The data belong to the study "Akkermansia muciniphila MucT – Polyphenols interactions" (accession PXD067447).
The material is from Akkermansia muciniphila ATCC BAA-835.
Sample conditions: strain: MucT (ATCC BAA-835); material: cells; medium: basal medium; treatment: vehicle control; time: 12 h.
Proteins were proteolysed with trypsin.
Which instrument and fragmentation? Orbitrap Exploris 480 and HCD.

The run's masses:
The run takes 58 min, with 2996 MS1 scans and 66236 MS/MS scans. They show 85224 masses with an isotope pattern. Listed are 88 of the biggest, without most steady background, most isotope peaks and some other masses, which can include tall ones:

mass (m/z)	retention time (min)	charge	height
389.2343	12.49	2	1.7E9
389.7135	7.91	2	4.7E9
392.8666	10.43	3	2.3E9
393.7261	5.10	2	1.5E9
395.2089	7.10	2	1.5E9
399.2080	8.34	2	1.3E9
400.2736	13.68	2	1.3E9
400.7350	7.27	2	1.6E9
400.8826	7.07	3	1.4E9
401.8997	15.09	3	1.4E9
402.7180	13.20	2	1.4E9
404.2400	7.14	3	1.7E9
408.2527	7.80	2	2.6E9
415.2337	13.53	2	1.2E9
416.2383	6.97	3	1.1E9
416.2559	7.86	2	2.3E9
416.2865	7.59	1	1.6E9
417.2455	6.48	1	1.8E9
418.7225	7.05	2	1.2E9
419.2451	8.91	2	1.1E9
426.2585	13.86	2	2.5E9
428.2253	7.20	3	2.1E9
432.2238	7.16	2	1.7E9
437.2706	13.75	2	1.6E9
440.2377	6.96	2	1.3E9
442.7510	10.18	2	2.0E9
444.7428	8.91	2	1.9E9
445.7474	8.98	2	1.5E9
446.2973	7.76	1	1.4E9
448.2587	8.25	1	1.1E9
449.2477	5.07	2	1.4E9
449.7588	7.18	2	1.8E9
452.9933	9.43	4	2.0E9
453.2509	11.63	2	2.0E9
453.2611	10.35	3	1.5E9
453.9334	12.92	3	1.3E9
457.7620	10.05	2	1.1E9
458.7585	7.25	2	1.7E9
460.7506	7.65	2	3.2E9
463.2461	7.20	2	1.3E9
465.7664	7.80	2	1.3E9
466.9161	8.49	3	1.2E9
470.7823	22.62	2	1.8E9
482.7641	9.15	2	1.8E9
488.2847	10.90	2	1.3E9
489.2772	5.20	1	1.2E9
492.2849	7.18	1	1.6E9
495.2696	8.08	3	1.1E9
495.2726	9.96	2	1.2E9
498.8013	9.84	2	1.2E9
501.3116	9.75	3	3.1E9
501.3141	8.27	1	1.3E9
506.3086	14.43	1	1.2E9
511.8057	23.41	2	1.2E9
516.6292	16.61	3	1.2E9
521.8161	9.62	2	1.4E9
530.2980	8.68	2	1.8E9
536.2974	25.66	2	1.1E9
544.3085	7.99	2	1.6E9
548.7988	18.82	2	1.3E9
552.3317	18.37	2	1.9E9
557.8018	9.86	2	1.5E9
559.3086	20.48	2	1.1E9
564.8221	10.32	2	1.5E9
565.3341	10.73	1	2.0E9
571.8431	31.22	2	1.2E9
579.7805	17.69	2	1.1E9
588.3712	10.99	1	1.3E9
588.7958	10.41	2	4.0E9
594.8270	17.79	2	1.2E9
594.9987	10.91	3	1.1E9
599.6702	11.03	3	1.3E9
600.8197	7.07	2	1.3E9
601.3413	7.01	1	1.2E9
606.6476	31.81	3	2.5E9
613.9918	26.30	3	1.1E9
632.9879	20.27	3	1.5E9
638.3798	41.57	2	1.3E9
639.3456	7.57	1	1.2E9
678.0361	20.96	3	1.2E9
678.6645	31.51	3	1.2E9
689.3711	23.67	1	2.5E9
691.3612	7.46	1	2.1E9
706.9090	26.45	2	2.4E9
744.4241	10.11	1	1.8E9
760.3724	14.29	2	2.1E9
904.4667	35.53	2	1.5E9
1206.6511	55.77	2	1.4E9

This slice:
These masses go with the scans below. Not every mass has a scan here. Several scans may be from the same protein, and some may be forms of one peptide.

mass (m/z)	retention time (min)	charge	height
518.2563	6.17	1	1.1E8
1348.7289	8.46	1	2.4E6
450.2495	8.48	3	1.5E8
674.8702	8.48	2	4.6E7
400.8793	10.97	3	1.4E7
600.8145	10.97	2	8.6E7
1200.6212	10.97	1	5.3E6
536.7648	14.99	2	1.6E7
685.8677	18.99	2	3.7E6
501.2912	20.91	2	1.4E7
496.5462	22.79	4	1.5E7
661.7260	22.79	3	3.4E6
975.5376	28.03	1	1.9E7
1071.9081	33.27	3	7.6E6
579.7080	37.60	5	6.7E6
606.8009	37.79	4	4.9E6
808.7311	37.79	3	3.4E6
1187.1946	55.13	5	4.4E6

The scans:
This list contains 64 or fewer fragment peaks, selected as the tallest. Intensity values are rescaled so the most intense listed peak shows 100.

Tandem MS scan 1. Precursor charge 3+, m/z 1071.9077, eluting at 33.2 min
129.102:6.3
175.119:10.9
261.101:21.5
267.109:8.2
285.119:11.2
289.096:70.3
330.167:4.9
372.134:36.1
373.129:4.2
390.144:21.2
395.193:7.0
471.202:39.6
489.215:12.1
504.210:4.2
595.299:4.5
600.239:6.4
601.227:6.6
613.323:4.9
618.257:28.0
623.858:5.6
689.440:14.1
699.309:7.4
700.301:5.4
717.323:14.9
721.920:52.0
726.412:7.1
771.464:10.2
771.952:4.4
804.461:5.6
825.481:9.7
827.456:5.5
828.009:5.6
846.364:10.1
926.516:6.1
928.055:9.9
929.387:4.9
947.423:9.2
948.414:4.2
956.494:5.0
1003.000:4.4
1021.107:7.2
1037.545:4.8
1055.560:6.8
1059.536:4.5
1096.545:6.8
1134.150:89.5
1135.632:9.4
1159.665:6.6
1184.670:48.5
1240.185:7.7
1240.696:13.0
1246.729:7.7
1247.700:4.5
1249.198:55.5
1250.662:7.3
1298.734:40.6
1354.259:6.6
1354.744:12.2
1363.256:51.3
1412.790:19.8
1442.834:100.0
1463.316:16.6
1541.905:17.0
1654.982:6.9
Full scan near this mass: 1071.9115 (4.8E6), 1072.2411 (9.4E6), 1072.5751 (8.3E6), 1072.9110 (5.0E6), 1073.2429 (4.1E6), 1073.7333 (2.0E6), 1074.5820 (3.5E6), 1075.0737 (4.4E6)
Proposed sequence: NC(pam)TVEVETPESVSLLVPVSGGIKDSVTVKR - fair
From: Uncharacterized protein (Amuc_1473, B2UL22), if the peptide is right
What each peak is: 1442.834 y14, 1134.150 y22^2, 289.096 b2, 1249.198 y24^2, 721.920 y14^2, 1363.256 y26^2, 1184.670 y23^2, 1298.734 y25^2, 471.202 b4-H2O, 372.134 b3-H2O, 618.257 b5, 261.101 a2, 390.144 b3, 1412.790 y27^2, 1541.905 y15, 1463.316 y28^2, 717.323 b6, 689.440 y6, 1240.696 y24-NH3^2, 1354.744 y26-NH3^2, 489.215 b4, 175.119 y1, 771.464 y15^2, 846.364 b7, 928.055 y18^2, 947.423 b8, 1246.729 y12, 1240.185 y24-H2O^2, 699.309 b6-H2O, 1021.107 y20^2, 1654.982 y16, 1159.665 y11, 601.227 b5-NH3, 1354.259 y26-H2O^2, 600.239 b5-H2O, 623.858 y12^2, 804.461 y7, 828.009 y16^2, 700.301 b6-NH3, 613.323 PESVSL internal, 330.167 TVE internal, 504.210 C(pam)TVE internal

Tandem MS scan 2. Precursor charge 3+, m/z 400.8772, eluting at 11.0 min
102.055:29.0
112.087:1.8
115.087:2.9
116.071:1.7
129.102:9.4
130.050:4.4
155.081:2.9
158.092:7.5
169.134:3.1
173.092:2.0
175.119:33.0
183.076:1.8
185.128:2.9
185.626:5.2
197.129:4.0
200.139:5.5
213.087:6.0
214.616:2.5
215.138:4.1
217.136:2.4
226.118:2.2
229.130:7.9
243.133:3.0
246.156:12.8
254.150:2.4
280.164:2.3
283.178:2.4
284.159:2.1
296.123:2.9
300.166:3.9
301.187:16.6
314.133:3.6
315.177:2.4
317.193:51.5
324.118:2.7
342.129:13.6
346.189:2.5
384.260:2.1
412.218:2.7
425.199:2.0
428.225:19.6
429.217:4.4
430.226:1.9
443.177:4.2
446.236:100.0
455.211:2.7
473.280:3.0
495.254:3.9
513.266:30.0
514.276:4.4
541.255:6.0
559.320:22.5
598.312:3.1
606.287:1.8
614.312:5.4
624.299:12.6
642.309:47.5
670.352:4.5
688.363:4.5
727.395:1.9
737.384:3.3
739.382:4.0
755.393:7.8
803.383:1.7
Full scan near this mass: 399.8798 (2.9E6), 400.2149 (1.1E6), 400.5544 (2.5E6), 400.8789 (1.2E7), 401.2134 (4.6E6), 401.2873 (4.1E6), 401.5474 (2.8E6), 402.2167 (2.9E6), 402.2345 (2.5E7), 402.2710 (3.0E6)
Proposed sequence: KATPDELEAAR - good
From: Uncharacterized protein (Amuc_1473, B2UL22)
What each peak is: 446.236 y4, 317.193 y3, 642.309 b6, 175.119 y1, 513.266 b5, 102.055 immonium E, 559.320 y5, 428.225 y4-H2O, 301.187 b3, 342.129 PDE internal, 246.156 y2, 624.299 b6-H2O, 229.130 y2-NH3, 755.393 b7, 158.092 y1-NH3, 213.087 PD internal, 200.139 b2, 614.312 a6, 670.352 y6-H2O, 688.363 y6, 443.177 TPDE internal, 215.138 EL-CO internal, 300.166 y3-NH3, 495.254 b5-H2O, 314.133 TPD internal, 737.384 b7-H2O, 243.133 EL internal, 296.123 TPD-H2O internal, 155.081 AT-H2O internal, 455.211 PDEL internal, 324.118 PDE-H2O internal, 214.616 y4-H2O^2, 283.178 b3-H2O, 280.164 y5^2, 284.159 b3-NH3, 173.092 AT internal, 727.395 a7, 112.087 immonium R-NH3, 803.383 y7

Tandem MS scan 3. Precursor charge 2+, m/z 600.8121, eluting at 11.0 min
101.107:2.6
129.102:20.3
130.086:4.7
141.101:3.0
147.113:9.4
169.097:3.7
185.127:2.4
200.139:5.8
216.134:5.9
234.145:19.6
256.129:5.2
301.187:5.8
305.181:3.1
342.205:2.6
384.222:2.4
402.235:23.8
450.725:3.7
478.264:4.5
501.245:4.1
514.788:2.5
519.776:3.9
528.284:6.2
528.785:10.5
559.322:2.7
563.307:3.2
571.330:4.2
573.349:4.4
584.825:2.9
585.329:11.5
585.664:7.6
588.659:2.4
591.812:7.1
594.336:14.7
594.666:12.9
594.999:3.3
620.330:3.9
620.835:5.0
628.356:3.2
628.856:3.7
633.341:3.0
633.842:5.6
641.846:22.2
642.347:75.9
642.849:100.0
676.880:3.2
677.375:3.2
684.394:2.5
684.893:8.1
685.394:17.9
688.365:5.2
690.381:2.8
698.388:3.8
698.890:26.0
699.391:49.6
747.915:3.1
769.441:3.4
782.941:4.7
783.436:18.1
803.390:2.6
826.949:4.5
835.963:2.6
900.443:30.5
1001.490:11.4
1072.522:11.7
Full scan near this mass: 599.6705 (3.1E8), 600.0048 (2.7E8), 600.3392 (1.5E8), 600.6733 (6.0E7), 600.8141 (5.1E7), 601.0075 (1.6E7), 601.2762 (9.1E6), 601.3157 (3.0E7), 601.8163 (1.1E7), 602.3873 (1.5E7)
Same neutral mass as scan 2, at another charge and at about the same time. Recurring here: that scan's b2, b3, y5, y6 and y7.
Proposed sequence: KATPDELEAAR - good
From: Uncharacterized protein (Amuc_1473, B2UL22)
What each peak is: 900.443 y8, 1072.522 y10, 1001.490 y9, 591.812 p-H2O^2, 200.139 b2, 301.187 b3, 688.365 y6, 501.245 y9^2, 450.725 y8^2, 559.322 y5, 101.107 a1, 803.390 y7

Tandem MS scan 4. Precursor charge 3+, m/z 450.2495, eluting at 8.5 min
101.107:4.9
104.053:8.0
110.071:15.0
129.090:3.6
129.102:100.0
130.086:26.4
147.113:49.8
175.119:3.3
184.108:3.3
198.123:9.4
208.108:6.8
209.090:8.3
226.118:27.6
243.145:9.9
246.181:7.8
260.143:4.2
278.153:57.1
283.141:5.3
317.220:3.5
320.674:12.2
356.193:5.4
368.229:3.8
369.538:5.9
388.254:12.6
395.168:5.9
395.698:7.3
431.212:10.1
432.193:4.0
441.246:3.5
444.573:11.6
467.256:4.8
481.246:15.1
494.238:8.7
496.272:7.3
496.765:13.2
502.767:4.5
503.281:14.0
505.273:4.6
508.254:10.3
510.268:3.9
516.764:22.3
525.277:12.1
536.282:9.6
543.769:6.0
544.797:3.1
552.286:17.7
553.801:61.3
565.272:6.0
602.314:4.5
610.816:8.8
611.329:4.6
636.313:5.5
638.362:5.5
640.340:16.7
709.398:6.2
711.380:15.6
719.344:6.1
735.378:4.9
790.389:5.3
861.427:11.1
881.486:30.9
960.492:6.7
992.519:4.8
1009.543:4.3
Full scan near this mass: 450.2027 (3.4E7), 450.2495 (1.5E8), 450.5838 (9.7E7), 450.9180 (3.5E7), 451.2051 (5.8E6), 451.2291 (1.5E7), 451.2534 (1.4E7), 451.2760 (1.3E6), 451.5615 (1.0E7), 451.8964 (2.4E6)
Proposed sequence: KNPQGLAHDAAVK - firm
From: Uncharacterized protein (Amuc_1473, B2UL22)
What each peak is: 129.102 y1-H2O, 553.801 y11^2, 147.113 y1, 881.486 y9, 226.118 b2-NH3, 130.086 y1-NH3, 516.764 b10^2, 552.286 b11^2, 640.340 y6, 711.380 y7, 481.246 b9^2, 110.071 immonium H, 503.281 y5, 496.765 y10-NH3^2, 388.254 y4, 320.674 y6^2, 525.277 b5, 444.573 p-NH3^3, 508.254 b5-NH3, 243.145 b2, 610.816 y12^2, 246.181 y2, 496.272 y10-H2O^2, 709.398 b7, 543.769 b11-NH3^2, 369.538 y11^3, 395.168 AHDA internal, 638.362 b6, 356.193 y7^2, 283.141 PQG internal, 101.107 a1, 992.519 y10-NH3, 505.273 y10^2, 602.314 y12-NH3^2, 1009.543 y10, 317.220 y3, 441.246 y9^2, 544.797 y11-H2O^2

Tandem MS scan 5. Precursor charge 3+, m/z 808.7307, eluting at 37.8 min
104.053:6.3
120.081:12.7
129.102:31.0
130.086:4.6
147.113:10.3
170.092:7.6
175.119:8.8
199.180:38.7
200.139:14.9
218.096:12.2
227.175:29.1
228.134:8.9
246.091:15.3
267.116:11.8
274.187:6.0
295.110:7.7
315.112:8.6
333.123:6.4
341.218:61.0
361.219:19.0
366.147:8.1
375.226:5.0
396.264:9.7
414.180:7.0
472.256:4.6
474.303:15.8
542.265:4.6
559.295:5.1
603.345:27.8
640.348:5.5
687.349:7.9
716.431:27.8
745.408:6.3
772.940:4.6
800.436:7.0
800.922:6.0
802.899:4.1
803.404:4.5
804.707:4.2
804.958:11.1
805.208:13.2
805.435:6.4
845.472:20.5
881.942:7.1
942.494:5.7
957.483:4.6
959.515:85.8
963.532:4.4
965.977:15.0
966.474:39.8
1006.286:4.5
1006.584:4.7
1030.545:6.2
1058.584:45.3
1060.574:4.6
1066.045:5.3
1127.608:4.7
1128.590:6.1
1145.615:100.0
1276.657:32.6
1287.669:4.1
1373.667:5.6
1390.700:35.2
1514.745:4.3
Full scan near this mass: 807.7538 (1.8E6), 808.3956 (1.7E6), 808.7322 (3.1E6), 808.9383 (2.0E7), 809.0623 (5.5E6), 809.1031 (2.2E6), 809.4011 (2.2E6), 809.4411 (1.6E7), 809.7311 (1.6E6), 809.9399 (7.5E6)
Proposed sequence: MYAKPETMNAGDLEKALADLDK - good
From: Uncharacterized protein (Amuc_1473, B2UL22)
What each peak is: 129.102 y1-H2O, 965.977 y18^2, 267.116 a2, 147.113 y1, 366.147 b3, 295.110 b2, 745.408 y7, 104.053 immonium M, 375.226 y3, 130.086 y1-NH3, 1287.669 y12
Probable second peptide in the scan: LLNMSVNEIELSVR, 2+, precursor 808.94. Ions: 175.119 y1, 227.175 b2, 274.187 y2, 341.218 b3, 361.219 y3, 472.256 b4, 474.303 y4, 603.345 y5, 716.431 y6, 845.472 y7, 959.515 y8, 1058.584 y9, 1145.615 y10, 1276.657 y11, 1390.700 y12

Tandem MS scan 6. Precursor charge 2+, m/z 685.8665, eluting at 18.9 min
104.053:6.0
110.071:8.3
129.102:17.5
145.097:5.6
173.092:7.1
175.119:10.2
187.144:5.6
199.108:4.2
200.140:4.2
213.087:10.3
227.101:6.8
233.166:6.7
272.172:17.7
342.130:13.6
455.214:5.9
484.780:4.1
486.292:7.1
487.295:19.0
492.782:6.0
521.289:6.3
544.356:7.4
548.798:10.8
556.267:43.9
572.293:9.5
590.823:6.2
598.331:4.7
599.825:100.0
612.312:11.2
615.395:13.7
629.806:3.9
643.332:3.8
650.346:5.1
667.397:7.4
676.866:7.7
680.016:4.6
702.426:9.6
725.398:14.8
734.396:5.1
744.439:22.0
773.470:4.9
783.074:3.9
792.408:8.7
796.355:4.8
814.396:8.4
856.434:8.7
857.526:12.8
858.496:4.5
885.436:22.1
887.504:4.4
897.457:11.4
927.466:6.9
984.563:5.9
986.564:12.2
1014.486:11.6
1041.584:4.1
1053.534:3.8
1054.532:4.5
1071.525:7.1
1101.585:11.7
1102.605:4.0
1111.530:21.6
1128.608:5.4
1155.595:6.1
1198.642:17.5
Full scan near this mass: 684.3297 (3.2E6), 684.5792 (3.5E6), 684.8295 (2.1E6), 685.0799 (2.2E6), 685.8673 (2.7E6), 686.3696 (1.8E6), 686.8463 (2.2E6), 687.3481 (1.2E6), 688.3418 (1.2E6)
Proposed sequence: ATPDELEAARIGK - firm
From: Uncharacterized protein (Amuc_1473, B2UL22)
What each peak is: 599.825 y11^2, 744.439 y7, 129.102 y1-H2O, 1198.642 y11, 615.395 y6, 342.130 PDE internal, 857.526 y8, 986.564 y9, 1101.585 y10, 676.866 p-H2O^2, 544.356 y5, 173.092 b2, 590.823 y11-H2O^2, 455.214 PDEL internal, 145.097 a2, 650.346 y12^2, 1054.532 b10, 484.780 y9-H2O^2
Probable second peptide in the scan: IFPEAGNAPHYR, 2+, precursor 686.35. Ions: 175.119 y1, 572.293 y4, 643.332 y5, 814.396 y7, 885.436 y8, 1111.530 y10

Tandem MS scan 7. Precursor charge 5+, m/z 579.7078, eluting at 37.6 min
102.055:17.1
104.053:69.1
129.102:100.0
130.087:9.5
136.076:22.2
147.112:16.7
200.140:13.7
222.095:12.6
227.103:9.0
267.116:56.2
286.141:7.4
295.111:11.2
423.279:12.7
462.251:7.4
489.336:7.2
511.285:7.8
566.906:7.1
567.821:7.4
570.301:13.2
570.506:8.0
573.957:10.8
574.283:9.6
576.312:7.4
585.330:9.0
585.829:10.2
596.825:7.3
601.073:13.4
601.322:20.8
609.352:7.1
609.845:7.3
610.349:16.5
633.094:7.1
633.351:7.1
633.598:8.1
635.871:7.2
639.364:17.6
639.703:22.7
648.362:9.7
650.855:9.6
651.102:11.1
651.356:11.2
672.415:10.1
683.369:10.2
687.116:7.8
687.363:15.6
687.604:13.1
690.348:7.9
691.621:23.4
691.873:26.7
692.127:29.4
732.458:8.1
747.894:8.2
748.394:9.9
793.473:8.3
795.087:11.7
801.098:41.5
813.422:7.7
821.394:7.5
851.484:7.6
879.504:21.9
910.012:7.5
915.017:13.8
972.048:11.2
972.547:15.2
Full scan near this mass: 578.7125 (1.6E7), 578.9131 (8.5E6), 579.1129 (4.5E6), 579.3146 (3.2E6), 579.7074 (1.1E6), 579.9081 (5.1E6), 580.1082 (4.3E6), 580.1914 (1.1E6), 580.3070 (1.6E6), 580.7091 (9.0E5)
Proposed sequence: MYAKPETMNAGDLEKALADLDKTIKK - good
From: Uncharacterized protein (Amuc_1473, B2UL22)
What each peak is: 129.102 y1-H2O, 104.053 immonium M, 267.116 a2, 801.098 y22^3, 136.076 immonium Y, 879.504 y16^2, 102.055 immonium E, 147.112 y1, 610.349 y17^3, 972.547 y18^2 isotope, 915.017 y17^2, 423.279 y7^2, 295.111 b2, 972.048 y18^2, 672.415 y12^2, 648.362 y18^3, 130.087 y1-NH3, 793.473 y14^2, 732.458 y6, 821.394 b7, 286.141 GDL internal, 489.336 y4

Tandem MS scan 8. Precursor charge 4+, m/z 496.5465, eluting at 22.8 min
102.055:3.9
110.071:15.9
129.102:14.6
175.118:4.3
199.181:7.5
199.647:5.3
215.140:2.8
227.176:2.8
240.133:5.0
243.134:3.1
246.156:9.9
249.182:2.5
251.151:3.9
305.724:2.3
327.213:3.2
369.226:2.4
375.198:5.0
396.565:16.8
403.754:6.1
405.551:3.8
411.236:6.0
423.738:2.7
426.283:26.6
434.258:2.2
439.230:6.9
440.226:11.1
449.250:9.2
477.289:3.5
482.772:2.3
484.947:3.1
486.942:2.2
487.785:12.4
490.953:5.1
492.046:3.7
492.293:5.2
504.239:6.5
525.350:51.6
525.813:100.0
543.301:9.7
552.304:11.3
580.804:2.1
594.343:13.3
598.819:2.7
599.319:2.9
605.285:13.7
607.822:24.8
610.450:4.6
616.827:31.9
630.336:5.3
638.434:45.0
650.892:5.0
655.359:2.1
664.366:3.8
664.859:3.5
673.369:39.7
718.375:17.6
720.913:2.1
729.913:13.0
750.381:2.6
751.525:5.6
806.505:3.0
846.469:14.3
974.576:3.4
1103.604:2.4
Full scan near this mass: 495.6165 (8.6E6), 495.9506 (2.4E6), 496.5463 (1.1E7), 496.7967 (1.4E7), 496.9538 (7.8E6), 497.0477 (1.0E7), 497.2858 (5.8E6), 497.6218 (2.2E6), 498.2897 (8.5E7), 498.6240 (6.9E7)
Proposed sequence: ARVVVLLEEKKLTEEAR - firm
From: Uncharacterized protein (Amuc_1473, B2UL22)
What each peak is: 525.350 b5, 638.434 b6, 673.369 y11^2, 616.827 y10^2, 426.283 b4, 607.822 y10-H2O^2, 718.375 y6, 846.469 y7, 605.285 y5, 729.913 y12^2, 487.785 y8^2, 552.304 y9^2, 246.156 y2, 543.301 y9-H2O^2, 449.250 y11^3, 199.181 LL-CO internal, 504.239 y4, 751.525 b7, 492.293 p-NH3^4, 375.198 y3, 175.118 y1, 102.055 immonium E, 664.366 y11-H2O^2, 492.046 p-H2O^4, 664.859 y11-NH3^2, 327.213 b3, 243.134 LE internal, 227.176 LL internal, 215.140 LT internal, 423.738 y7^2, 1103.604 y9, 486.942 y12^3, 720.913 y12-H2O^2

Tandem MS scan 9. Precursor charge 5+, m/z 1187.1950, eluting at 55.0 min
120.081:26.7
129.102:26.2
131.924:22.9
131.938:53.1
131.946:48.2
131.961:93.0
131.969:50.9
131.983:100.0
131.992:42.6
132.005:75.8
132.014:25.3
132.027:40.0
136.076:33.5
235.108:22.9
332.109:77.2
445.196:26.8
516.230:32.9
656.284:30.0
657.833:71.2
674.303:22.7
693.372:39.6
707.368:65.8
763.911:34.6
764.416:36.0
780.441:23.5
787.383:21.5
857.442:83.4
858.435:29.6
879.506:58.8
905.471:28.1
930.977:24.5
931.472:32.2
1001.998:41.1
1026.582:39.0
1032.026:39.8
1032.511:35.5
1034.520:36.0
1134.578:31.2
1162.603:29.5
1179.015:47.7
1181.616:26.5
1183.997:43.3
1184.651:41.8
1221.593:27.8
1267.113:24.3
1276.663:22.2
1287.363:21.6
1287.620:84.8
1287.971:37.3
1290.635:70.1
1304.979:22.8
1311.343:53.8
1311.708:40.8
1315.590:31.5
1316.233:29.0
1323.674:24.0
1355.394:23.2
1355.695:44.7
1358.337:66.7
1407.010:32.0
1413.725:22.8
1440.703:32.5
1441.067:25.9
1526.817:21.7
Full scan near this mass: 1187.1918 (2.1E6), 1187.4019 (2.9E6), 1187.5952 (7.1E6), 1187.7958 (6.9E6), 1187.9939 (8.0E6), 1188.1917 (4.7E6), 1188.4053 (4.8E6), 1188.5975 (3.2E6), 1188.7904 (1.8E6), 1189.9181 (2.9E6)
Proposed sequence: unassigned

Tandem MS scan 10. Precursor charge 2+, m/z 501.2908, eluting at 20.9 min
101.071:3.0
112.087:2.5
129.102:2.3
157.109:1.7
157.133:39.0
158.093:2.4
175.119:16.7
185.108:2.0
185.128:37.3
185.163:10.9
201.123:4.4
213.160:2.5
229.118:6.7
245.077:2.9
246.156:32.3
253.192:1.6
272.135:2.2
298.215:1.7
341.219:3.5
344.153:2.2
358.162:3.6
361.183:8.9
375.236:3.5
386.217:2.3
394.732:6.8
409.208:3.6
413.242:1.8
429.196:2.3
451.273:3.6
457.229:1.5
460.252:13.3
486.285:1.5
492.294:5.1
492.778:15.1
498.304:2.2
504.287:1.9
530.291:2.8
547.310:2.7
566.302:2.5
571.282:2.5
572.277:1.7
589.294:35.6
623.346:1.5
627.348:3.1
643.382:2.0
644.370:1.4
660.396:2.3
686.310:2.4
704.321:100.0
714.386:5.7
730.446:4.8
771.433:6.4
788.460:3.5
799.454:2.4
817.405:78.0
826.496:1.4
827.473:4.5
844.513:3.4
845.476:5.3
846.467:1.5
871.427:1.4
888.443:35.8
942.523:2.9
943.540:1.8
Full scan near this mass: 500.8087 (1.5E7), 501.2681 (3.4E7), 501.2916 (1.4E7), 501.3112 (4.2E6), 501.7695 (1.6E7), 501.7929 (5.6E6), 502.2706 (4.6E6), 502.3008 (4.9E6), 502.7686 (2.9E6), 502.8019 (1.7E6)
Proposed sequence: RDLIESIR - good
From: Uncharacterized protein (Amuc_1473, B2UL22)
What each peak is: 175.119 y1, 492.778 p-NH3^2, 714.386 b6, 845.476 y7, 492.294 p-H2O^2, 730.446 y6, 827.473 b7, 375.236 y3, 627.348 b5, 112.087 immonium R-NH3, 158.093 y1-NH3, 272.135 b2, 498.304 b4, 504.287 y4, 157.109 y1-H2O
Probable second peptide in the scan: LAIDEVDAR, 2+, precursor 501.27. Ions: 185.128 b2, 246.156 y2, 298.215 b3, 361.183 y3, 413.242 b4, 460.252 y4, 589.294 y5, 704.321 y6, 817.405 y7, 888.443 y8

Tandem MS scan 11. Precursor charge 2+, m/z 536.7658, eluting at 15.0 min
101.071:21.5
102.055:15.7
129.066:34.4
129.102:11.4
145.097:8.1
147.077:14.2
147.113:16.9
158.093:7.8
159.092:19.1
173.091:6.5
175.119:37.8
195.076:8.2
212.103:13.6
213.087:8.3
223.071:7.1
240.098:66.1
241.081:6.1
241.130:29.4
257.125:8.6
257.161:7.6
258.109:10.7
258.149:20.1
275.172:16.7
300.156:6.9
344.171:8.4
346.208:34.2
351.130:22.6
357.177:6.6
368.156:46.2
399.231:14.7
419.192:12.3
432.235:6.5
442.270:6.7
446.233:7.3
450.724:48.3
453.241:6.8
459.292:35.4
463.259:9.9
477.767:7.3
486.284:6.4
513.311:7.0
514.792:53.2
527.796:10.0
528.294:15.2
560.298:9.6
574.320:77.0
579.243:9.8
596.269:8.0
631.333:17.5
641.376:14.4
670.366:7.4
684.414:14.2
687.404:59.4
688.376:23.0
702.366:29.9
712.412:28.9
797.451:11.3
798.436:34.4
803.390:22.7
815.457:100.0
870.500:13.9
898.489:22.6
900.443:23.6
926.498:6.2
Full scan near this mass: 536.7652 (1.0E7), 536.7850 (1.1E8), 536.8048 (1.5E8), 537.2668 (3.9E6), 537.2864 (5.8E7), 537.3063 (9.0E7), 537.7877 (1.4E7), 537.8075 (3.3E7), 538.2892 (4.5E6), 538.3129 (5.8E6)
Against scan 3, the neutral mass is about 128.09 Da lighter. The peaks in common include scan 3's y7, y8 and y8^2. Moved by the same mass: that scan's b3 to 173.091 (b2 here).
Proposed sequence: ATPDELEAAR - good
From: Uncharacterized protein (Amuc_1473, B2UL22)
What each peak is: 450.724 y8^2, 175.119 y1, 900.443 y8, 803.390 y7, 102.055 immonium E, 145.097 a2, 158.093 y1-NH3, 446.233 y4, 173.091 b2
Probable second peptide in the scan: EQQLDLAQK, 2+, precursor 536.79. Ions: 147.113 y1, 258.109 b2, 275.172 y2, 346.208 y3, 459.292 y4, 574.320 y5, 687.404 y6, 815.457 y7

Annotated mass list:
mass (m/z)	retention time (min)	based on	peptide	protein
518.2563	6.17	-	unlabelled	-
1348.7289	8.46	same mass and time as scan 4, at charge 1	KNPQGLAHDAAVK	Uncharacterized protein (B2UL22)
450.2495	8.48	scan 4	KNPQGLAHDAAVK	Uncharacterized protein (B2UL22)
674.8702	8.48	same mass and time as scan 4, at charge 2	KNPQGLAHDAAVK	Uncharacterized protein (B2UL22)
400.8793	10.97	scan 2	KATPDELEAAR	Uncharacterized protein (B2UL22)
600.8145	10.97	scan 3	KATPDELEAAR	Uncharacterized protein (B2UL22)
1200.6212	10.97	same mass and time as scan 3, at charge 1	KATPDELEAAR	Uncharacterized protein (B2UL22)
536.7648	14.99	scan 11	ATPDELEAAR	Uncharacterized protein (B2UL22)
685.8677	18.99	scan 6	ATPDELEAARIGK	Uncharacterized protein (B2UL22)
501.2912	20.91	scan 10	RDLIESIR	Uncharacterized protein (B2UL22)
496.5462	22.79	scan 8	ARVVVLLEEKKLTEEAR	Uncharacterized protein (B2UL22)
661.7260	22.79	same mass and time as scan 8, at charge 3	ARVVVLLEEKKLTEEAR	Uncharacterized protein (B2UL22)
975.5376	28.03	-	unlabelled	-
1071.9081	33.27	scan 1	NC(pam)TVEVETPESVSLLVPVSGGIKDSVTVKR (uncertain)	Uncharacterized protein (B2UL22), if the peptide is right
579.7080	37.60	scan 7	MYAKPETMNAGDLEKALADLDKTIKK	Uncharacterized protein (B2UL22)
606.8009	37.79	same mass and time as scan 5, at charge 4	MYAKPETMNAGDLEKALADLDK	Uncharacterized protein (B2UL22)
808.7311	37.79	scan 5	MYAKPETMNAGDLEKALADLDK	Uncharacterized protein (B2UL22)
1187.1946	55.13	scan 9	unlabelled	-

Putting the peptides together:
- Scans 2, 3, 4, 5, 6, 7, 8, 10 and 11: 8 peptides of Uncharacterized protein (Amuc_1473, B2UL22). These scans cover residues 60-119 and 122-138 of its 408 residues. Scan 1 may belong here too.